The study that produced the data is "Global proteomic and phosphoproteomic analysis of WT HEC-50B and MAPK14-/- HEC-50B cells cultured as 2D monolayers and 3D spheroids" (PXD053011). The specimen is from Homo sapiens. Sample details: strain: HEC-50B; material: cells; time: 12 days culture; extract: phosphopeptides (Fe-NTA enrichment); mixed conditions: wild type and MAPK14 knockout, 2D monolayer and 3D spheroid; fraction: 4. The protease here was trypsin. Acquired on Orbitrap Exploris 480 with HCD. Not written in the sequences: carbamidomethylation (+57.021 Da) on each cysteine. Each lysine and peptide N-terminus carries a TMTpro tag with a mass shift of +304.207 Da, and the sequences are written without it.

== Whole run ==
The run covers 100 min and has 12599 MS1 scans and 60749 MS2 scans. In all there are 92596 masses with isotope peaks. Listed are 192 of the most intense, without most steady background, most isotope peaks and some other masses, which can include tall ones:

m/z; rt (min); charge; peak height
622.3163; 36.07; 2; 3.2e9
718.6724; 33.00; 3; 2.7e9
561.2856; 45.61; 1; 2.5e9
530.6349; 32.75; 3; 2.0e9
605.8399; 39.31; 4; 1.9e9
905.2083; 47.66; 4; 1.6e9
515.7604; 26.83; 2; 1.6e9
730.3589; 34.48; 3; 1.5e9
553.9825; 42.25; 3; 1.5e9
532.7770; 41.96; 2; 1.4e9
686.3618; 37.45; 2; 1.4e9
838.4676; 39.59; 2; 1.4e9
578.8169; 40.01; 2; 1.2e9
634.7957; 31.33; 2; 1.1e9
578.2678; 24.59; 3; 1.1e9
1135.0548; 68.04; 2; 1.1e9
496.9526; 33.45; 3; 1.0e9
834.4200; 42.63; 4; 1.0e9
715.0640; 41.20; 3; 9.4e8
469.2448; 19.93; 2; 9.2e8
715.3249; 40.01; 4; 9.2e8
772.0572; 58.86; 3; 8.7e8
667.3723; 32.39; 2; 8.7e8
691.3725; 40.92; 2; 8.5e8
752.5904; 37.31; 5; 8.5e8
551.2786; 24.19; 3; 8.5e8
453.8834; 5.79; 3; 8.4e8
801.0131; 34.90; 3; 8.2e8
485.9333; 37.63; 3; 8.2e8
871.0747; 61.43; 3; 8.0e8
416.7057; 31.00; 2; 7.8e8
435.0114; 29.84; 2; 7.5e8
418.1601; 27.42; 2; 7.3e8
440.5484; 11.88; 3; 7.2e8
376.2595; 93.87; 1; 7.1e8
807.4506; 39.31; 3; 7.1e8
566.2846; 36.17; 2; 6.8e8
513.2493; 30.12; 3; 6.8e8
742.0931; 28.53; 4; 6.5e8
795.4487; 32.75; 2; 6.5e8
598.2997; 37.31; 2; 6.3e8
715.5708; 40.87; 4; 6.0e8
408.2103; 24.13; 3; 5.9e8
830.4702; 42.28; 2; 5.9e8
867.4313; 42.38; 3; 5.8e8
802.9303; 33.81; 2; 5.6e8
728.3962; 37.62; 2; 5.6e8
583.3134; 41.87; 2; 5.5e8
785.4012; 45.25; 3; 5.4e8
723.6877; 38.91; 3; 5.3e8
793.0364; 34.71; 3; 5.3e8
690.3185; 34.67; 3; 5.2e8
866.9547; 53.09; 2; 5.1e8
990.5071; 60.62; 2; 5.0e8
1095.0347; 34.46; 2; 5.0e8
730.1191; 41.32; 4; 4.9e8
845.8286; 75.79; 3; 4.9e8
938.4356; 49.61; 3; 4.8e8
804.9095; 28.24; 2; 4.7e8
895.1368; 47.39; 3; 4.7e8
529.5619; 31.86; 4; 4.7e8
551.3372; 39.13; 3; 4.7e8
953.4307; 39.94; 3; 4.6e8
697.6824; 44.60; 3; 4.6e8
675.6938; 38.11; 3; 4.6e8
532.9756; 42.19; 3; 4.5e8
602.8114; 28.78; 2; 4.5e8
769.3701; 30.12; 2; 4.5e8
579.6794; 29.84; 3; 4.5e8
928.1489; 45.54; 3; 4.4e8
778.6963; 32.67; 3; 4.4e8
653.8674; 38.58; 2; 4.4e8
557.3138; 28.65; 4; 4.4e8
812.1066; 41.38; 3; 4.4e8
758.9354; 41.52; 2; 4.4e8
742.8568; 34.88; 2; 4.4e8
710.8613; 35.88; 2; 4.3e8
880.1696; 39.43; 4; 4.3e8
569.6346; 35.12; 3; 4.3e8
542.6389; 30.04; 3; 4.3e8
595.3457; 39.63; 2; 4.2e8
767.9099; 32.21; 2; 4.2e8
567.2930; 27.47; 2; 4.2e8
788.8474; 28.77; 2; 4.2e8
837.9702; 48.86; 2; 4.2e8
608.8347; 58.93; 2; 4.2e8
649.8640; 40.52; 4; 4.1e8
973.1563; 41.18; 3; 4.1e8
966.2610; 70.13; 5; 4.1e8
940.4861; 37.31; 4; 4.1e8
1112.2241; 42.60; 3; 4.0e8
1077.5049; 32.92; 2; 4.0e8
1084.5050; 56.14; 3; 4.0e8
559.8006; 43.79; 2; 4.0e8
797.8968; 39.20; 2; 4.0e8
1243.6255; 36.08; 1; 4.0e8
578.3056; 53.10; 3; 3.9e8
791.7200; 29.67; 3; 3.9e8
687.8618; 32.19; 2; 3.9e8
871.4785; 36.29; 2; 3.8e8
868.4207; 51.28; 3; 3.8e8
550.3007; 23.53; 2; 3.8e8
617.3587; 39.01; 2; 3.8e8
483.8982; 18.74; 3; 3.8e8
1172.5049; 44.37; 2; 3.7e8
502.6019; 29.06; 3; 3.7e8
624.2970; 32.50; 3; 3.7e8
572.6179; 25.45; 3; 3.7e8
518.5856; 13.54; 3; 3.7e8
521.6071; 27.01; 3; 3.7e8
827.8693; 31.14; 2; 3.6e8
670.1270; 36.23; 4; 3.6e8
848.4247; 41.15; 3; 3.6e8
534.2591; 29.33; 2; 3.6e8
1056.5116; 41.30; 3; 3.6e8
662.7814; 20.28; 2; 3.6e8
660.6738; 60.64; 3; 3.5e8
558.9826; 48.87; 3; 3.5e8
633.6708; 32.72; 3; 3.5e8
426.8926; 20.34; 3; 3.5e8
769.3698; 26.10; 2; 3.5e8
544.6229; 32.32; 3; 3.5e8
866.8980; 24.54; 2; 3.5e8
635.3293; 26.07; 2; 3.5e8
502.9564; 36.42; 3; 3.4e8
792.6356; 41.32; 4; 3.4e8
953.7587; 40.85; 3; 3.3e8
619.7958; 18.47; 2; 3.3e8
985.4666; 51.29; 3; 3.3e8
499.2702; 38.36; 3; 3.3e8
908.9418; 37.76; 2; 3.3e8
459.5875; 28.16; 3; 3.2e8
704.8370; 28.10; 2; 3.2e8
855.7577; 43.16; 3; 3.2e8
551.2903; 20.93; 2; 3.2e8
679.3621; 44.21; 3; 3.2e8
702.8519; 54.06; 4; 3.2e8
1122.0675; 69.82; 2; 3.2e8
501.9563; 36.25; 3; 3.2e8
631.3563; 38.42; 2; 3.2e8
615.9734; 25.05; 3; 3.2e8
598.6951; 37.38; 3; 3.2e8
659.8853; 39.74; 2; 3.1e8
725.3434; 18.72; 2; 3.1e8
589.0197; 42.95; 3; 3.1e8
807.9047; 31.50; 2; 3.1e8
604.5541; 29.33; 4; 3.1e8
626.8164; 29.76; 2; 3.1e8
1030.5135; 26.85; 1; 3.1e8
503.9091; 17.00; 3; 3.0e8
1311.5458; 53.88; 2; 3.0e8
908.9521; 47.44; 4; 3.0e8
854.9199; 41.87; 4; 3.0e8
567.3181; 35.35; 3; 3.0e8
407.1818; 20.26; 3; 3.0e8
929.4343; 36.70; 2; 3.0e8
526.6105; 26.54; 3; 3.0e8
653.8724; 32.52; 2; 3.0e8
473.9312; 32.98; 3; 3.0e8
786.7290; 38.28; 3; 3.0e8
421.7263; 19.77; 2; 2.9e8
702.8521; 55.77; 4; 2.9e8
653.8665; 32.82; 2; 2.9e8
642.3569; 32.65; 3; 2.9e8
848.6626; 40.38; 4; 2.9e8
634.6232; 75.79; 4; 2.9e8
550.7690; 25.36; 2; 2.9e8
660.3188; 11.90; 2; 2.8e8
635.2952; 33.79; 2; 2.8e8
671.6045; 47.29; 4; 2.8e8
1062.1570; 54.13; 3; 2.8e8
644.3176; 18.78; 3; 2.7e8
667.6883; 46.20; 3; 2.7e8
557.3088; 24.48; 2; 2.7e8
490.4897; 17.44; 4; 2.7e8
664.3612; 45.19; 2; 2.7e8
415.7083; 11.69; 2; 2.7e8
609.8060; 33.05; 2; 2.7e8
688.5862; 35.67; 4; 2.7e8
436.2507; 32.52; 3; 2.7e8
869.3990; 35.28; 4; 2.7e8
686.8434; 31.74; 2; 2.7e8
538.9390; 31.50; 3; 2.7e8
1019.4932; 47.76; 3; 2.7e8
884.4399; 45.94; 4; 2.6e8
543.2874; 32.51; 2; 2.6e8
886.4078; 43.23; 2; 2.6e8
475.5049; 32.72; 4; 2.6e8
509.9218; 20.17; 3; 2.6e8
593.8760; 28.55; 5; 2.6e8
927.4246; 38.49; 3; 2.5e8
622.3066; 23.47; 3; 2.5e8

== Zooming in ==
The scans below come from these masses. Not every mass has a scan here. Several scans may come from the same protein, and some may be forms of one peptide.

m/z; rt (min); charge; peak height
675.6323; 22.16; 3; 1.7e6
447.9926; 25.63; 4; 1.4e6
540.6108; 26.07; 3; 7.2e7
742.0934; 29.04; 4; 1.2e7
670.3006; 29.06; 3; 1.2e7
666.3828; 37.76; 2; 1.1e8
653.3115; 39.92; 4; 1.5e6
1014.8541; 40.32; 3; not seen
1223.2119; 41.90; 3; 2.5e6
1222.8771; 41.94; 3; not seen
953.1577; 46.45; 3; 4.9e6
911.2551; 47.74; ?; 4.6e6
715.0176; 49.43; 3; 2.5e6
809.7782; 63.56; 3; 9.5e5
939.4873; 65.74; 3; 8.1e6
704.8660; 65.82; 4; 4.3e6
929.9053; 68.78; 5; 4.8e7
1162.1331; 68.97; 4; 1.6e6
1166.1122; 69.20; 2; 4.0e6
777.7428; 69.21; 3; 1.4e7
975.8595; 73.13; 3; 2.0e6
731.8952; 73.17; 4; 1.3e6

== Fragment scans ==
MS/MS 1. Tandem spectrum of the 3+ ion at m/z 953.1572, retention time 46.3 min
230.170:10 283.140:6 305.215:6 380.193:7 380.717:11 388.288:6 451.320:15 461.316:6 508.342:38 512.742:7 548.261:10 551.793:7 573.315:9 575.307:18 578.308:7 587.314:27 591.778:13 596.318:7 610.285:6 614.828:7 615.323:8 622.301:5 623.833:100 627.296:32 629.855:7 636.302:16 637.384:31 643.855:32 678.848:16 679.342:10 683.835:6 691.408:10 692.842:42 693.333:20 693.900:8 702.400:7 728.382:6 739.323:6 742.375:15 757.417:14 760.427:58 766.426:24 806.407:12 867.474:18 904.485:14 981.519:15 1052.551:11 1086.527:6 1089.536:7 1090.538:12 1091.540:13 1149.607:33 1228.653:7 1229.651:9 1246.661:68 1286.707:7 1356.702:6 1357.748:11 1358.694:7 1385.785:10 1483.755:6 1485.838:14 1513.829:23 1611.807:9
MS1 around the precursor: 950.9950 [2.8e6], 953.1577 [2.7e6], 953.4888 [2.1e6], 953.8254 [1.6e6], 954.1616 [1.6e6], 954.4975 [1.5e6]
Proposed peptide: RTES(ph)PSASALVQPPANTEEGK (strong)
Labelled peaks:
m/z 623.83: y_9++
m/z 1246.66: y_9
m/z 760.43: b_4-H3PO4
m/z 692.84: b_10++
m/z 508.34: y_2
m/z 1149.61: y_8
m/z 643.86: b_10-H3PO4++
m/z 627.30: b_9-H2O++
m/z 637.38: y_3
m/z 587.31: b_9-H3PO4++
m/z 766.43: y_4
m/z 1513.83: b_12-H3PO4
m/z 867.47: y_5
m/z 575.31: y_8++
m/z 636.30: b_9++
m/z 981.52: y_6
m/z 742.38: b_11++
m/z 451.32: y_1
m/z 757.42: b_12-H3PO4++
m/z 591.78: b_8-H2O++
m/z 806.41: b_12++
m/z 1052.55: y_7
m/z 380.72: b_4-H3PO4++
m/z 691.41: b_3
m/z 548.26: b_7-H2O++
m/z 1611.81: b_12
m/z 1229.65: y_9-H2O isotope
m/z 615.32: y_9-NH3++
m/z 614.83: y_9-H2O++
m/z 1286.71: b_10-H3PO4
m/z 380.19: internal-PPAN
m/z 551.79: b_8-H3PO4++
m/z 1228.65: y_9-H2O
m/z 512.74: b_6-H2O++
m/z 305.22: tag ion
m/z 1483.76: b_11
m/z 1356.70: y_10-H2O
m/z 610.29: internal-PPANTE
m/z 283.14: internal-PAN
m/z 461.32: b_1
m/z 683.84: b_10-H2O++

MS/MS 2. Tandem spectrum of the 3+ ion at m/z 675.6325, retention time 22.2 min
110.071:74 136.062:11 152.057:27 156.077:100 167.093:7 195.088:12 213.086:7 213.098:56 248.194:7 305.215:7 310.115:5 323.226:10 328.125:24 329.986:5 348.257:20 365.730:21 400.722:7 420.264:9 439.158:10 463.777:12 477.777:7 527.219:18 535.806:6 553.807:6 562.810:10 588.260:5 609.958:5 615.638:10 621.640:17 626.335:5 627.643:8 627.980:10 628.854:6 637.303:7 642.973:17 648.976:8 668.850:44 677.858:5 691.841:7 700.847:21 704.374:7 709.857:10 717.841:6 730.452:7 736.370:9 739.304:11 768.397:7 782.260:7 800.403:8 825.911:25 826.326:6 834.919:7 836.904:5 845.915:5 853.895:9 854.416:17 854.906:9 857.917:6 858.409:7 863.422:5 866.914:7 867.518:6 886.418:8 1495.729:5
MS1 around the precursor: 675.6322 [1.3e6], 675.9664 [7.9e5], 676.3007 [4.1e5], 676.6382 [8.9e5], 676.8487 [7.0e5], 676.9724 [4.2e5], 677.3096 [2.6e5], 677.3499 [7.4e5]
Proposed peptide: SRLS(ph)HSM(ox)SPDAQDGH (weak); or S(ph)RLSHSM(ox)SPDAQDGH (weak)
Labelled peaks for the first candidate:
m/z 156.08: y_1
m/z 110.07: Imm-H
m/z 213.10: y_2
m/z 328.13: y_3
m/z 700.85: b_10-H3PO4++
m/z 365.73: b_4-H3PO4++
m/z 527.22: y_5
m/z 642.97: p-H3PO4+++
m/z 195.09: y_2-H2O
m/z 739.30: y_7
m/z 439.16: y_4-NH3
m/z 736.37: b_11-H3PO4++
m/z 800.40: b_12-H3PO4++
m/z 886.42: b_14-H3PO4++
m/z 213.09: internal-PD
m/z 477.78: b_6-H3PO4++
m/z 305.22: tag ion
m/z 730.45: b_4-H3PO4
m/z 826.33: y_8
m/z 867.52: b_5-H3PO4
m/z 857.92: b_13-H3PO4++
m/z 310.12: y_3-H2O

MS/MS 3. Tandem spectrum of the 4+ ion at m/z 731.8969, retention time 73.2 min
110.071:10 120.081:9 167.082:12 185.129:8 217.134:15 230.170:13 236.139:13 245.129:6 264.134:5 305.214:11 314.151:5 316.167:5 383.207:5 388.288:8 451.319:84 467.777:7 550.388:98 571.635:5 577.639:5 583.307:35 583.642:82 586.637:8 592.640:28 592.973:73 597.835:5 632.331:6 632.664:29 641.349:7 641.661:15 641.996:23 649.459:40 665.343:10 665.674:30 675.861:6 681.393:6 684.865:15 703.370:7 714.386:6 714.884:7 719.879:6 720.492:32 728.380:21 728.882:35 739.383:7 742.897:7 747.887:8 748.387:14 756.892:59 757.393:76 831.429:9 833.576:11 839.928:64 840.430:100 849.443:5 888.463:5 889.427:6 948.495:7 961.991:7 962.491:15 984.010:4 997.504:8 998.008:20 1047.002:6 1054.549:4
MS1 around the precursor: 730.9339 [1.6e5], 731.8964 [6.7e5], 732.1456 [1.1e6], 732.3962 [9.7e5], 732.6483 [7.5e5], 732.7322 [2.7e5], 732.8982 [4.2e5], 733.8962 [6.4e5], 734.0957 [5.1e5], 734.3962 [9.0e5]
Proposed peptide: TFGAPRPYSSSGPS(ph)PFALAVVK (very strong)
Labelled peaks:
m/z 840.43: y_21+++
m/z 550.39: y_2
m/z 451.32: y_1
m/z 757.39: b_12++ isotope
m/z 839.93: b_14-H3PO4++
m/z 756.89: b_12++
m/z 649.46: y_3
m/z 728.88: b_11++ isotope
m/z 720.49: y_4
m/z 728.38: b_11++
m/z 962.49: b_16-H3PO4++ isotope
m/z 217.13: internal-PF-CO
m/z 684.87: b_10++
m/z 748.39: b_12-NH3++
m/z 305.21: tag ion
m/z 833.58: y_5
m/z 120.08: Imm-F
m/z 997.50: b_17-H3PO4++
m/z 747.89: b_12-H2O++
m/z 185.13: internal-AL
m/z 961.99: b_16-H3PO4++
m/z 641.35: b_9++
m/z 467.78: b_6++
m/z 681.39: b_4
m/z 675.86: b_10-H2O++
m/z 245.13: internal-PF
m/z 316.17: internal-PFA
m/z 888.46: b_15-H3PO4++
m/z 597.84: b_8++

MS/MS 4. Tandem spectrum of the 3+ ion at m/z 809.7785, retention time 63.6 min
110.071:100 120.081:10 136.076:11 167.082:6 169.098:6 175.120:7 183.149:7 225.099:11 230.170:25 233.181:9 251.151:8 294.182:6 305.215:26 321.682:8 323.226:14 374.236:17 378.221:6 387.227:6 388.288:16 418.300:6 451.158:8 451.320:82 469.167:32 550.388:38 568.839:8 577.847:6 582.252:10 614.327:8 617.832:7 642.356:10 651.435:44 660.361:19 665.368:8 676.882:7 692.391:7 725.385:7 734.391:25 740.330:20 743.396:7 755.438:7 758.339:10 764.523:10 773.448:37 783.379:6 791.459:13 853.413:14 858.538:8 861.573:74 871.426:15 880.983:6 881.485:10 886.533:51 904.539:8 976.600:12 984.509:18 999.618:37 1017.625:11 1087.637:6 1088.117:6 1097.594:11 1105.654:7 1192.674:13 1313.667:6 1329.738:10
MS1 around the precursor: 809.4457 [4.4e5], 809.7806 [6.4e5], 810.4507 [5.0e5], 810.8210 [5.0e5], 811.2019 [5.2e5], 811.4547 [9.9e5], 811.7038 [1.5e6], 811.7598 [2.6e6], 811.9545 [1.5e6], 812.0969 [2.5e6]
Proposed peptide: S(ph)QGTLIIHSEDPLTVK as its M+1 isotope (very strong)
Labelled peaks:
m/z 110.07: Imm-H
m/z 451.32: y_1
m/z 861.57: y_5
m/z 886.53: b_6-H3PO4
m/z 651.44: y_3
m/z 550.39: y_2
m/z 773.45: b_5-H3PO4
m/z 999.62: b_7-H3PO4
m/z 469.17: internal-HSED
m/z 305.22: tag ion
m/z 734.39: b_11-H3PO4++
m/z 740.33: b_4-H2O
m/z 660.36: b_4-H3PO4
m/z 984.51: b_6
m/z 871.43: b_5
m/z 853.41: b_5-H2O
m/z 1192.67: y_8
m/z 976.60: y_6
m/z 1097.59: b_7
m/z 225.10: internal-HS
m/z 1329.74: y_9
m/z 758.34: b_4
m/z 764.52: y_4
m/z 251.15: internal-IH
m/z 665.37: y_9++
m/z 568.84: b_8-H3PO4++
m/z 617.83: b_8++
m/z 676.88: b_10-H3PO4++
m/z 1105.65: y_7
m/z 783.38: b_11++
m/z 1087.64: y_7-H2O

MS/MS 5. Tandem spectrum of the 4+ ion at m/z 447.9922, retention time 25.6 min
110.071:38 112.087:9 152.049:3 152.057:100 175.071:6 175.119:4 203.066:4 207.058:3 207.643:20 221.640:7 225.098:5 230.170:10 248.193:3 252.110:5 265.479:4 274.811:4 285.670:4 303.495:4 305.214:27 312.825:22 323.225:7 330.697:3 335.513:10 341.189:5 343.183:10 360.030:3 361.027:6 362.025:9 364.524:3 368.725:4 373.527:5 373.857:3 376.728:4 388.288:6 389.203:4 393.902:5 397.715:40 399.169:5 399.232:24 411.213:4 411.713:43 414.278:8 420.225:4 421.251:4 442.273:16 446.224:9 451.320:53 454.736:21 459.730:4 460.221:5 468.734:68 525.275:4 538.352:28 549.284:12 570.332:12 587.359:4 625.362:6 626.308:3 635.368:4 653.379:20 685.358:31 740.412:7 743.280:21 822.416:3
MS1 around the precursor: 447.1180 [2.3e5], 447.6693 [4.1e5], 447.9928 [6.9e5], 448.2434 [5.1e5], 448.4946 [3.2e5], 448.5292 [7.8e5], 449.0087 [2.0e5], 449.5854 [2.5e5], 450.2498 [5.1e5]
Proposed peptide: HQDHNLSDSK (very strong)
Labelled peaks:
m/z 468.73: b_5++
m/z 451.32: y_1
m/z 411.71: b_4++
m/z 110.07: Imm-H
m/z 685.36: b_3
m/z 538.35: y_2
m/z 305.21: tag ion
m/z 312.83: b_5+++
m/z 653.38: y_3
m/z 442.27: b_1
m/z 570.33: b_2
m/z 343.18: b_3++
m/z 414.28: a_1
m/z 221.64: b_1++
m/z 740.41: y_4
m/z 175.07: internal-SD-CO
m/z 252.11: internal-HN
m/z 460.22: b_5-NH3++
m/z 459.73: b_5-H2O++
m/z 525.28: b_6++
m/z 285.67: b_2++
m/z 274.81: b_4+++
m/z 635.37: y_3-H2O
m/z 203.07: internal-SD
m/z 822.42: b_4
m/z 626.31: b_8++

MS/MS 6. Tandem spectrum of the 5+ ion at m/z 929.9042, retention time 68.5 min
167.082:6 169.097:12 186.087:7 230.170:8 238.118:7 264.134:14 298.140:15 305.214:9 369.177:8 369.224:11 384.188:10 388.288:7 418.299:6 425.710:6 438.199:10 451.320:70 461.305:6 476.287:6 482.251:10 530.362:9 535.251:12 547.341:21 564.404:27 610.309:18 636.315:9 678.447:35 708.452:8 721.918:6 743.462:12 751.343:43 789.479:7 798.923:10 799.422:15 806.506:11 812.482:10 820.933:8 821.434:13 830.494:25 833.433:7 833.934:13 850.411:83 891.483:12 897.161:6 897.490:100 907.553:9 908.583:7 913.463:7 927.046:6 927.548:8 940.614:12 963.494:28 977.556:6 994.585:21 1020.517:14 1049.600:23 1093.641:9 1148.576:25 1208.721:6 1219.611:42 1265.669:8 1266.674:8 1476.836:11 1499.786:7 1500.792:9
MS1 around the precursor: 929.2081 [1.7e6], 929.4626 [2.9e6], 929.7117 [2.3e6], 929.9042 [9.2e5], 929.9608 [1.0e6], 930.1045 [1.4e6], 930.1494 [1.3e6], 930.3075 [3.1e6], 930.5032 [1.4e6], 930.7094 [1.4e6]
Proposed peptide: TDDDVIGQAPAEAS(ph)PPPIAPKPVTIPASQVSTQNLK (strong)
Labelled peaks:
m/z 850.41: b_5
m/z 451.32: y_1
m/z 751.34: b_4
m/z 1219.61: b_9
m/z 678.45: y_3
m/z 963.49: b_6
m/z 564.40: y_2
m/z 1148.58: b_8
m/z 994.59: y_6
m/z 298.14: internal-PAE
m/z 1020.52: b_7
m/z 169.10: internal-AP
m/z 940.61: internal-PKPVTI
m/z 1476.84: y_11
m/z 806.51: y_4
m/z 384.19: internal-PASQ
m/z 636.32: b_3
m/z 530.36: internal-PK
m/z 305.21: tag ion
m/z 907.55: y_5
m/z 369.18: internal-APAE
m/z 789.48: y_4-NH3
m/z 186.09: internal-GQ
m/z 908.58: internal-PPIAPK
m/z 977.56: y_6-NH3
m/z 1208.72: y_17++
m/z 476.29: internal-PPPIA

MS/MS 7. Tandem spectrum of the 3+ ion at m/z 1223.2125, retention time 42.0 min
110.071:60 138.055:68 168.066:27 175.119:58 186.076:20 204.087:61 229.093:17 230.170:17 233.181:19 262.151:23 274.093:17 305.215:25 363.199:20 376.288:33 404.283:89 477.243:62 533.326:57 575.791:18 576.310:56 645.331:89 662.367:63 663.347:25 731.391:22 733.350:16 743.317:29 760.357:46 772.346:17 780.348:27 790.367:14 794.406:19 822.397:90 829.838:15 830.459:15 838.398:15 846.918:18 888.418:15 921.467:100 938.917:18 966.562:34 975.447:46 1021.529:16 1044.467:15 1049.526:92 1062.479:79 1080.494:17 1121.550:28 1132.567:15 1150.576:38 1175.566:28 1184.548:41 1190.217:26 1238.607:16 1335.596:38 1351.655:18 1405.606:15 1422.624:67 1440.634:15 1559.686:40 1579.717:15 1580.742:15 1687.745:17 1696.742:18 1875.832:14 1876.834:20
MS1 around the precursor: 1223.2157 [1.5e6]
Proposed peptide: VEECVQTSNNNISTQHSCLSSQDS(ph)VNTSR as its M+2 isotope (very strong)
Labelled peaks:
m/z 921.47: b_5
m/z 1049.53: b_6
m/z 822.40: b_4
m/z 404.28: b_1
m/z 645.33: y_6-H3PO4
m/z 1062.48: y_10-H3PO4
m/z 1422.62: y_25++
m/z 662.37: b_3
m/z 477.24: y_4
m/z 110.07: Imm-H
m/z 175.12: y_1
m/z 533.33: b_2
m/z 576.31: y_5
m/z 975.45: y_9-H3PO4
m/z 760.36: y_7-H3PO4
m/z 1559.69: y_14-H3PO4
m/z 1150.58: b_7
m/z 1335.60: y_12-H3PO4
m/z 376.29: a_1
m/z 743.32: y_6
m/z 1175.57: y_11-H3PO4
m/z 780.35: y_14-H3PO4++
m/z 305.22: tag ion
m/z 262.15: y_2
m/z 1876.83: y_17-H3PO4 isotope
m/z 363.20: y_3
m/z 794.41: a_4
m/z 1351.66: b_9
m/z 1687.75: y_15-H3PO4
m/z 229.09: internal-NN
m/z 1021.53: a_6
m/z 888.42: y_8-H3PO4
m/z 1132.57: b_7-H2O
m/z 1875.83: y_17-H3PO4

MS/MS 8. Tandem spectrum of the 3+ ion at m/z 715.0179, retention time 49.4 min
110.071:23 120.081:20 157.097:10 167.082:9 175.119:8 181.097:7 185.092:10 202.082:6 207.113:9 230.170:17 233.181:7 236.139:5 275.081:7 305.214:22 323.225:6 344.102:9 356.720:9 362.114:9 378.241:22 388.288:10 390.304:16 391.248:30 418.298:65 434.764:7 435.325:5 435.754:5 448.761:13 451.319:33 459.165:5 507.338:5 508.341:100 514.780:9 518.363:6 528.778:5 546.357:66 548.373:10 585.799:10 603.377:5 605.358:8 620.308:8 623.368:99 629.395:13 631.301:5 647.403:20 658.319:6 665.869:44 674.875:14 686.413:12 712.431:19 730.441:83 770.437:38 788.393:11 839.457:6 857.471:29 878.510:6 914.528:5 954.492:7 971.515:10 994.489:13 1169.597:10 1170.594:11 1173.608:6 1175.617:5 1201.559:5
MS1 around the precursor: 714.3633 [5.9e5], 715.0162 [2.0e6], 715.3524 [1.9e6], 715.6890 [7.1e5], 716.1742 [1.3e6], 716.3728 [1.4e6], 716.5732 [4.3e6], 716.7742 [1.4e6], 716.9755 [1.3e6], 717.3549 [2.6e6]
Proposed peptide: IQTT(ph)PSCNSFDGK (very strong)
Labelled peaks:
m/z 508.34: y_2
m/z 623.37: y_3
m/z 730.44: b_4-H3PO4
m/z 546.36: b_2
m/z 418.30: b_1
m/z 770.44: y_4
m/z 451.32: y_1
m/z 857.47: y_5
m/z 305.21: tag ion
m/z 647.40: b_3
m/z 120.08: Imm-F
m/z 390.30: a_1
m/z 629.40: b_3-H2O
m/z 994.49: b_6-H2O
m/z 971.52: y_6
m/z 157.10: internal-PS-CO
m/z 185.09: internal-PS
m/z 362.11: internal-SCN
m/z 344.10: internal-SCN-H2O
m/z 167.08: internal-PS-H2O
m/z 605.36: y_3-H2O
m/z 275.08: internal-CN
m/z 954.49: y_6-NH3
m/z 202.08: internal-NS
m/z 658.32: y_9++
m/z 839.46: y_5-H2O
m/z 518.36: a_2
m/z 914.53: b_6-H3PO4
m/z 459.17: internal-PSCN

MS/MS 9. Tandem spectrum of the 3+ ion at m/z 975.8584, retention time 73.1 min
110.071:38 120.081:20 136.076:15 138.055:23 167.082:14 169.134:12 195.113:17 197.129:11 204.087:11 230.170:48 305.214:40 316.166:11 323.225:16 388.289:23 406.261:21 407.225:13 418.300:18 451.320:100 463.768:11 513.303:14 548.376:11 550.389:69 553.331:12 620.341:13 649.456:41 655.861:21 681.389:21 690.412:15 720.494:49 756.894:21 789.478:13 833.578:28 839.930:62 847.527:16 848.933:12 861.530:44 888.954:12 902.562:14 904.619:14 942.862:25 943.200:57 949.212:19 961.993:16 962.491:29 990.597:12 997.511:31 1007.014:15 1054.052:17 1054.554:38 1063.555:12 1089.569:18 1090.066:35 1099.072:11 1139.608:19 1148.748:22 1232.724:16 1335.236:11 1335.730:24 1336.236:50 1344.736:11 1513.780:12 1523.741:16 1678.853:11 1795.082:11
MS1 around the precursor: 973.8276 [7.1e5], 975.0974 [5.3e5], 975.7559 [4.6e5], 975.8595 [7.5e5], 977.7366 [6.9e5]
Proposed peptide: TFGAPRPYSSSGPS(ph)PFALAVVK as its M+1 isotope (very strong)
Labelled peaks:
m/z 451.32: y_1
m/z 550.39: y_2
m/z 839.93: b_14-H3PO4++
m/z 943.20: p-H3PO4+++ isotope
m/z 720.49: y_4
m/z 649.46: y_3
m/z 305.21: tag ion
m/z 1054.55: b_18-H3PO4++ isotope
m/z 1090.07: b_19-H3PO4++ isotope
m/z 997.51: b_17-H3PO4++
m/z 962.49: b_16-H3PO4++ isotope
m/z 833.58: y_5
m/z 942.86: p-H3PO4+++
m/z 756.89: b_12++
m/z 406.26: b_1
m/z 681.39: b_4
m/z 120.08: Imm-F
m/z 1089.57: b_19-H3PO4++
m/z 1054.05: b_18-H3PO4++
m/z 961.99: b_16-H3PO4++
m/z 136.08: Imm-Y
m/z 904.62: y_6
m/z 553.33: b_2
m/z 1678.85: b_14-H3PO4
m/z 316.17: internal-PFA

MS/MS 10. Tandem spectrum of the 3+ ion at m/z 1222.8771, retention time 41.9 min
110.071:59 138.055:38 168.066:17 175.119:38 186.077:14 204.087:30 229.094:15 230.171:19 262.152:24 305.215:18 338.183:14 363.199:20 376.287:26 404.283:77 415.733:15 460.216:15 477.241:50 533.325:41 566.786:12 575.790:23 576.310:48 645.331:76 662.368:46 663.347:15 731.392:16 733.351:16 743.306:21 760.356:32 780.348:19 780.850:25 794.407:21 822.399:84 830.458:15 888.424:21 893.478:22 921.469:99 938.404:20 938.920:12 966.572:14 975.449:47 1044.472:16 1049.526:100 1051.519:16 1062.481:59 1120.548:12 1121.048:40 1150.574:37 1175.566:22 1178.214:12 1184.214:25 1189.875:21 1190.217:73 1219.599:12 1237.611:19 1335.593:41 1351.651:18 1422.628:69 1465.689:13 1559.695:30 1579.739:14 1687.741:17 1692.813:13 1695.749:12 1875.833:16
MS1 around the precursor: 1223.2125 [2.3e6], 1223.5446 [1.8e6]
Proposed peptide: VEECVQTSNNNISTQHSCLSSQDS(ph)VNTSR as its M+1 isotope (very strong)
Labelled peaks:
m/z 1049.53: b_6
m/z 921.47: b_5
m/z 822.40: b_4
m/z 404.28: b_1
m/z 645.33: y_6-H3PO4
m/z 1190.22: p-H3PO4+++ isotope
m/z 1062.48: y_10-H3PO4
m/z 110.07: Imm-H
m/z 477.24: y_4
m/z 576.31: y_5
m/z 975.45: y_9-H3PO4
m/z 662.37: b_3
m/z 533.33: b_2
m/z 1335.59: y_12-H3PO4
m/z 175.12: y_1
m/z 1150.57: b_7
m/z 760.36: y_7-H3PO4
m/z 1559.70: y_14-H3PO4
m/z 376.29: a_1
m/z 780.85: y_14-H3PO4++ isotope
m/z 262.15: y_2
m/z 1175.57: y_11-H3PO4
m/z 893.48: a_5
m/z 888.42: y_8-H3PO4
m/z 743.31: y_6
m/z 794.41: a_4
m/z 1189.88: p-H3PO4+++
m/z 363.20: y_3
m/z 780.35: y_14-H3PO4++
m/z 1237.61: b_8
m/z 1351.65: b_9
m/z 305.22: tag ion
m/z 1687.74: y_15-H3PO4
m/z 1875.83: y_17-H3PO4
m/z 229.09: internal-NN
m/z 460.22: y_4-NH3
m/z 1579.74: b_11
m/z 1692.81: b_12
m/z 1465.69: b_10
m/z 1219.60: b_8-H2O

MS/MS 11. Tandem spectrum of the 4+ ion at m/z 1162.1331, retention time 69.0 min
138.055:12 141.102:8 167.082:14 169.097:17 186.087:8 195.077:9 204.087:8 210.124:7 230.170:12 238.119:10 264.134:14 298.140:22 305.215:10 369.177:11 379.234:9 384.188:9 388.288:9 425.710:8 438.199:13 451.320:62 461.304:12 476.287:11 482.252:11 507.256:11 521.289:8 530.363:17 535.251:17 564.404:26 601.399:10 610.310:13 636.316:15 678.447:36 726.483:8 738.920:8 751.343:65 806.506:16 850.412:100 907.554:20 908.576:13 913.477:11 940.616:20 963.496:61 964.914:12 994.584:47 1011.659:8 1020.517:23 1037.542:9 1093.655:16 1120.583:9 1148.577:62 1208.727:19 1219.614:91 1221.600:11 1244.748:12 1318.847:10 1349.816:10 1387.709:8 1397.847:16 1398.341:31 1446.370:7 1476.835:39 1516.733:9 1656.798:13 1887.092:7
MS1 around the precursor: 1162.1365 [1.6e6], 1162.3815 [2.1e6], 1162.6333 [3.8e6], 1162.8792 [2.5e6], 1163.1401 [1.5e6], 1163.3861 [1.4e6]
Same neutral mass as scan 6, at another charge and at about the same time. Shared peaks include that scan's y_1, y_2, y_3, y_4, y_5, y_6, y_11 and y_17++.
Proposed peptide: TDDDVIGQAPAEAS(ph)PPPIAPKPVTIPASQVSTQNLK (very strong)
Labelled peaks:
m/z 850.41: b_5
m/z 1219.61: b_9
m/z 751.34: b_4
m/z 1148.58: b_8
m/z 451.32: y_1
m/z 963.50: b_6
m/z 994.58: y_6
m/z 1476.84: y_11
m/z 678.45: y_3
m/z 1398.34: y_21++ isotope
m/z 564.40: y_2
m/z 1020.52: b_7
m/z 298.14: internal-PAE
m/z 940.62: internal-PKPVTI
m/z 907.55: y_5
m/z 1208.73: y_17++
m/z 169.10: internal-AP
m/z 530.36: internal-PK
m/z 1093.66: y_7
m/z 806.51: y_4
m/z 1397.85: y_21++
m/z 636.32: b_3
m/z 1656.80: b_14-H3PO4
m/z 369.18: internal-APAE
m/z 476.29: internal-PPPIA
m/z 305.22: tag ion
m/z 601.40: internal-APK
m/z 1120.58: a_8
m/z 384.19: internal-PASQ
m/z 379.23: internal-PPIA
m/z 1516.73: b_12
m/z 738.92: y_11++
m/z 1387.71: b_11
m/z 521.29: b_2
m/z 186.09: internal-GQ
m/z 141.10: internal-AP-CO
m/z 726.48: internal-PKPV
m/z 1887.09: y_15
m/z 1446.37: y_22++

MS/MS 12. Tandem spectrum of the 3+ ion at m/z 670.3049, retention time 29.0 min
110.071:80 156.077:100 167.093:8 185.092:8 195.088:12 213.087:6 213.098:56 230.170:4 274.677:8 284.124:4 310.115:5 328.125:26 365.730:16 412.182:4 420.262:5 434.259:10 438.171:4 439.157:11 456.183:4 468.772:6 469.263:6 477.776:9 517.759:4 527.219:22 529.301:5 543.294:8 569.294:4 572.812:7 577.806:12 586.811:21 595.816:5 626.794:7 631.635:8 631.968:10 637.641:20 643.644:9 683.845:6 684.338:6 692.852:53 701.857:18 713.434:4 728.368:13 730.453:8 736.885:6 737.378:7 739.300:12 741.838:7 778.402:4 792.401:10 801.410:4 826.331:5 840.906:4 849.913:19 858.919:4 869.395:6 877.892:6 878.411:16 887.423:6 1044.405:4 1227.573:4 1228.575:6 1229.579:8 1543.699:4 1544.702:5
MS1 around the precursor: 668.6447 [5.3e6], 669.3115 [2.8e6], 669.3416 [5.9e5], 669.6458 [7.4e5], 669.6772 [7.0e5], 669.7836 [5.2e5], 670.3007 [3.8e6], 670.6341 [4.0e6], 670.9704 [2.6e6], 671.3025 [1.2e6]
Proposed peptide: SRLS(ph)HSMSPDAQDGH (moderate); or S(ph)RLSHSMSPDAQDGH (very weak)
Labelled peaks for the first candidate:
m/z 156.08: y_1
m/z 110.07: Imm-H
m/z 213.10: y_2
m/z 692.85: b_10-H3PO4++
m/z 328.13: y_3
m/z 527.22: y_5
m/z 586.81: b_8-H3PO4++
m/z 637.64: p-H3PO4+++
m/z 849.91: b_13-H3PO4++
m/z 365.73: b_4-H3PO4++
m/z 728.37: b_11-H3PO4++
m/z 739.30: y_7
m/z 195.09: y_2-H2O
m/z 439.16: y_4-NH3
m/z 434.26: b_5-H3PO4++
m/z 792.40: b_12-H3PO4++
m/z 477.78: b_6-H3PO4++
m/z 274.68: b_2++
m/z 730.45: b_4-H3PO4
m/z 543.29: b_7-H3PO4++
m/z 185.09: internal-SP
m/z 626.79: b_8-H2O++
m/z 741.84: b_10++
m/z 213.09: internal-PD
m/z 310.12: y_3-H2O
m/z 826.33: y_8
m/z 517.76: b_6-H2O++
m/z 438.17: y_4-H2O
m/z 412.18: internal-PDAQ
m/z 284.12: internal-PDA
m/z 456.18: y_4
m/z 1044.41: y_10

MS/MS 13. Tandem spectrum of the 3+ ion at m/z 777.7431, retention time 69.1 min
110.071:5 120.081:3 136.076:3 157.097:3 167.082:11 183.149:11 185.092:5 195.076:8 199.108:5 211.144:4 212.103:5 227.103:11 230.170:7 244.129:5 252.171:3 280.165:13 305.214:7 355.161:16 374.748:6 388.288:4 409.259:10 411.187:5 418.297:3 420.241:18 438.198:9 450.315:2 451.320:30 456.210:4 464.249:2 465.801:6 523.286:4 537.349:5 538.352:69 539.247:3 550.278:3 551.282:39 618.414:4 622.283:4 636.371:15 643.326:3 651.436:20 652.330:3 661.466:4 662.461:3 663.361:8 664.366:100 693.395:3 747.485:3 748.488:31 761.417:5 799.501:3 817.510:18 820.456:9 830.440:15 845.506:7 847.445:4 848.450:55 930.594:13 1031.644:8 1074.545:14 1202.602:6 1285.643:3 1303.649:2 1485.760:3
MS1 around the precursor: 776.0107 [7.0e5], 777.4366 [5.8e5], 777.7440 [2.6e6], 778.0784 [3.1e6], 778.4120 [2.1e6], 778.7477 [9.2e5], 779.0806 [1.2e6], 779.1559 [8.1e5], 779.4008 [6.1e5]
Proposed peptide: DMLPSPEQTLS(ph)PLSK (very strong)
Labelled peaks:
m/z 664.37: b_3
m/z 538.35: y_2
m/z 848.45: b_5
m/z 551.28: b_2
m/z 748.49: y_4
m/z 451.32: y_1
m/z 651.44: y_3
m/z 817.51: y_5-H3PO4
m/z 420.24: b_1
m/z 355.16: internal-PEQ
m/z 636.37: a_3
m/z 830.44: b_5-H2O
m/z 1074.55: b_7
m/z 930.59: y_6-H3PO4
m/z 167.08: internal-PS-H2O
m/z 227.10: internal-PE
m/z 183.15: internal-LP-CO
m/z 409.26: y_5-H3PO4++
m/z 820.46: a_5
m/z 1031.64: y_7-H3PO4
m/z 305.21: tag ion
m/z 374.75: y_4++
m/z 465.80: y_6-H3PO4++
m/z 1202.60: b_8
m/z 761.42: b_4
m/z 185.09: internal-PS
m/z 411.19: internal-PSPE
m/z 199.11: internal-PE-CO
m/z 523.29: a_2
m/z 211.14: internal-LP
m/z 456.21: internal-PEQT
m/z 539.25: internal-PSPEQ
m/z 693.40: y_10-H3PO4++
m/z 1285.64: b_9-H2O
m/z 1485.76: b_11-H3PO4
m/z 157.10: internal-PS-CO
m/z 1303.65: b_9

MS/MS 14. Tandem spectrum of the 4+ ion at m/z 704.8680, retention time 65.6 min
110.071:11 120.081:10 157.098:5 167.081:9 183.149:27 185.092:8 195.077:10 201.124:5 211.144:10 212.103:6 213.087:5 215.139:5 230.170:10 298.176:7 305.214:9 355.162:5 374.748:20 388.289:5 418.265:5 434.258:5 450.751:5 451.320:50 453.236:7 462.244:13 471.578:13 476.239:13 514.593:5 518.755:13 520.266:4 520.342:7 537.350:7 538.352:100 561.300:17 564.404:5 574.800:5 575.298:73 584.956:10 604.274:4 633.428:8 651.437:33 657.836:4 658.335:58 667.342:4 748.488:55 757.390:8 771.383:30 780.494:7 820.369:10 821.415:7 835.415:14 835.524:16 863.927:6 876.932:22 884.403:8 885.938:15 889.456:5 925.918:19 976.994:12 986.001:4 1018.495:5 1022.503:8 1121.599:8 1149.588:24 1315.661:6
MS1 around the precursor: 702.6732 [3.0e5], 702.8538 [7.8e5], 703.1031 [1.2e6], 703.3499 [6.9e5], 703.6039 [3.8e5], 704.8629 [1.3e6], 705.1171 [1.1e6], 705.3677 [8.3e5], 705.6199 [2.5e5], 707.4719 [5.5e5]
Against scan 13, this peptide measures about 485.24 Da heavier. The peaks in common include scan 13's y_1, y_2, y_3, y_4 and y_4++. Moved by the same mass: that scan's b_3 to 1149.59 (b_7 here).
Proposed peptide: EAERDMLPS(ph)PEQTLSPLSK (very strong)
Labelled peaks:
m/z 538.35: y_2
m/z 575.30: b_7++
m/z 658.34: b_9-H3PO4++
m/z 748.49: y_4
m/z 451.32: y_1
m/z 651.44: y_3
m/z 771.38: y_17+++
m/z 183.15: internal-LP-CO
m/z 1149.59: b_7
m/z 374.75: y_4++
m/z 925.92: b_13-H2O++
m/z 835.52: y_5
m/z 885.94: b_13-H3PO4++
m/z 835.42: b_12-H3PO4++
m/z 518.76: b_6++
m/z 211.14: internal-LP
m/z 820.37: b_11++
m/z 305.21: tag ion
m/z 167.08: internal-SP-H2O
m/z 1121.60: a_7
m/z 884.40: b_12++
m/z 185.09: internal-SP
m/z 633.43: y_3-H2O
m/z 520.34: y_2-H2O
m/z 298.18: internal-LSP
m/z 453.24: b_5++
m/z 1315.66: b_9-H3PO4
m/z 157.10: internal-SP-CO
m/z 201.12: internal-LS
m/z 1018.50: b_6-H2O
m/z 355.16: internal-PEQ
m/z 215.14: internal-TL
m/z 418.27: y_5++
m/z 434.26: b_1
m/z 986.00: b_15-H3PO4++

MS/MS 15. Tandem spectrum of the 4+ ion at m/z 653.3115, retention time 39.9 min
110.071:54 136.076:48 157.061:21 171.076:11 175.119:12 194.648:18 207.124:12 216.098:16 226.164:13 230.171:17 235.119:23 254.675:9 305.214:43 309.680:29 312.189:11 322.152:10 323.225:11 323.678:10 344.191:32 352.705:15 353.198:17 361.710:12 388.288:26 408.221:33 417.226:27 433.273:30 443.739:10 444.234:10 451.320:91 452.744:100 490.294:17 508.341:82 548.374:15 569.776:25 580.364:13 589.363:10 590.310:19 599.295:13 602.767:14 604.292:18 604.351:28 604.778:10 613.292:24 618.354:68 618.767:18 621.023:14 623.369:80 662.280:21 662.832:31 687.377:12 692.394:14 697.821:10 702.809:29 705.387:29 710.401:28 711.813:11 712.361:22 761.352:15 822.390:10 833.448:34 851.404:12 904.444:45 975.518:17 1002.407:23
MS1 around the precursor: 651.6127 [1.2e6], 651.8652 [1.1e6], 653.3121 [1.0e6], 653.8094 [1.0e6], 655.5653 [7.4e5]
Proposed peptide: ST(ph)DGQEPHSVVYDTSN(deam)GK (strong)
Labelled peaks:
m/z 451.32: y_1
m/z 508.34: y_2
m/z 623.37: y_3
m/z 110.07: Imm-H
m/z 136.08: Imm-Y
m/z 305.21: tag ion
m/z 662.83: b_10-H3PO4++
m/z 702.81: b_10-H2O++
m/z 710.40: y_4
m/z 569.78: b_8-H3PO4++
m/z 613.29: b_9-H3PO4++
m/z 235.12: internal-PH
m/z 1002.41: b_6
m/z 712.36: b_11-H3PO4++
m/z 662.28: b_9++
m/z 590.31: b_3-H3PO4
m/z 618.77: b_8++
m/z 761.35: b_11++
m/z 692.39: y_4-H2O
m/z 226.16: y_1++
m/z 207.12: internal-PH-CO
m/z 851.40: b_13-H3PO4++
m/z 312.19: y_3++
m/z 711.81: b_10++
m/z 322.15: internal-PHS
m/z 254.68: y_2++

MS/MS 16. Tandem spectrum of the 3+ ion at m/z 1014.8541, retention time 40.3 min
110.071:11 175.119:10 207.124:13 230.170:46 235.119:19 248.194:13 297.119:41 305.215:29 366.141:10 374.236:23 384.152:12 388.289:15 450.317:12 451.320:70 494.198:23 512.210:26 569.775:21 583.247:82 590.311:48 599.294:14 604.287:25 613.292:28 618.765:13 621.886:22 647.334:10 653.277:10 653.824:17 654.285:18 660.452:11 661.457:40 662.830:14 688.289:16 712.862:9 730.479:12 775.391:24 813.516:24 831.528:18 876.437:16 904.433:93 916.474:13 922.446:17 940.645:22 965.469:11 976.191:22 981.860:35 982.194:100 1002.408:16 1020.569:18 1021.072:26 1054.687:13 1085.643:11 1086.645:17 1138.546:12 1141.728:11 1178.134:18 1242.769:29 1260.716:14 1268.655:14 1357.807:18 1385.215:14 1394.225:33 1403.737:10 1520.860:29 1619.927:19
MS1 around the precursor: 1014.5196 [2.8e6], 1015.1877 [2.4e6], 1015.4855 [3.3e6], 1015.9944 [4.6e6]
Proposed peptide: S(ph)TDGQEPHSVVYDTSNGKK as its M+1 isotope (strong)
Labelled peaks:
m/z 982.19: p-H3PO4+++ isotope
m/z 904.43: b_6-H3PO4
m/z 451.32: y_1
m/z 590.31: b_3-H3PO4
m/z 981.86: p-H3PO4+++
m/z 305.22: tag ion
m/z 1520.86: y_8
m/z 1242.77: y_6
m/z 613.29: b_9-H3PO4++
m/z 1021.07: y_13++ isotope
m/z 775.39: b_5-H3PO4
m/z 940.65: y_3
m/z 621.89: y_6++
m/z 569.78: b_8-H3PO4++
m/z 1619.93: y_9
m/z 235.12: internal-PH
m/z 1020.57: y_13++
m/z 1357.81: y_7
m/z 688.29: b_3
m/z 1002.41: b_6
m/z 662.83: b_10-H3PO4++
m/z 207.12: internal-PH-CO
m/z 1054.69: y_4
m/z 618.77: b_8++
m/z 1138.55: b_8-H3PO4
m/z 1141.73: y_5
m/z 110.07: Imm-H
m/z 653.28: b_9-H2O++
m/z 647.33: b_4-H3PO4

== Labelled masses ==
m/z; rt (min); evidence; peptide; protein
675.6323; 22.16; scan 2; SRLS(ph)HSM(ox)SPDAQDGH (site uncertain); COBLL1
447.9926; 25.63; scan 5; HQDHNLSDSK; COBLL1
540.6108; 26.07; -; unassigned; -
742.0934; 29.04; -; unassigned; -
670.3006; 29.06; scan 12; SRLS(ph)HSMSPDAQDGH (site uncertain); COBLL1
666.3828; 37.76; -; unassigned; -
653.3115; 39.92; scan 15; ST(ph)DGQEPHSVVYDTSN(deam)GK; COBLL1
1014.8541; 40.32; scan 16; S(ph)TDGQEPHSVVYDTSNGKK as its M+1 isotope; COBLL1
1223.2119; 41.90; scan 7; VEECVQTSNNNISTQHSCLSSQDS(ph)VNTSR as its M+2 isotope; COBLL1
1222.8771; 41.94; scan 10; VEECVQTSNNNISTQHSCLSSQDS(ph)VNTSR as its M+1 isotope; COBLL1
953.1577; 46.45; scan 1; RTES(ph)PSASALVQPPANTEEGK; COBLL1
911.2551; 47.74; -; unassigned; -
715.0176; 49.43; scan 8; IQTT(ph)PSCNSFDGK; COBLL1
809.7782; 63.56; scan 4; S(ph)QGTLIIHSEDPLTVK as its M+1 isotope; COBLL1
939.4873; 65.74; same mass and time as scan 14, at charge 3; EAERDMLPS(ph)PEQTLSPLSK; COBLL1
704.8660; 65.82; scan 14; EAERDMLPS(ph)PEQTLSPLSK; COBLL1
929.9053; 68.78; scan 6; TDDDVIGQAPAEAS(ph)PPPIAPKPVTIPASQVSTQNLK; COBLL1
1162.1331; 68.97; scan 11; TDDDVIGQAPAEAS(ph)PPPIAPKPVTIPASQVSTQNLK; COBLL1
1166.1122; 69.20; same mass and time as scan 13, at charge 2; DMLPSPEQTLS(ph)PLSK; COBLL1
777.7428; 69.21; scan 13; DMLPSPEQTLS(ph)PLSK; COBLL1
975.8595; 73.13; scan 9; TFGAPRPYSSSGPS(ph)PFALAVVK as its M+1 isotope; COBLL1
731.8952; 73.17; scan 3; TFGAPRPYSSSGPS(ph)PFALAVVK; COBLL1

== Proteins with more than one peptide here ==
- Scans 1, 2, 3, 4, 5, 6, 7, 8, 9, 10, 11, 12, 13, 14, 15 and 16: 12 peptides of Cordon-bleu protein-like 1 (COBLL1, Q53SF7). These scans cover residues 483-501, 604-655, 659-674, 903-921, 934-969, 973-994, 1003-1023 and 1114-1128 of its 1128 residues.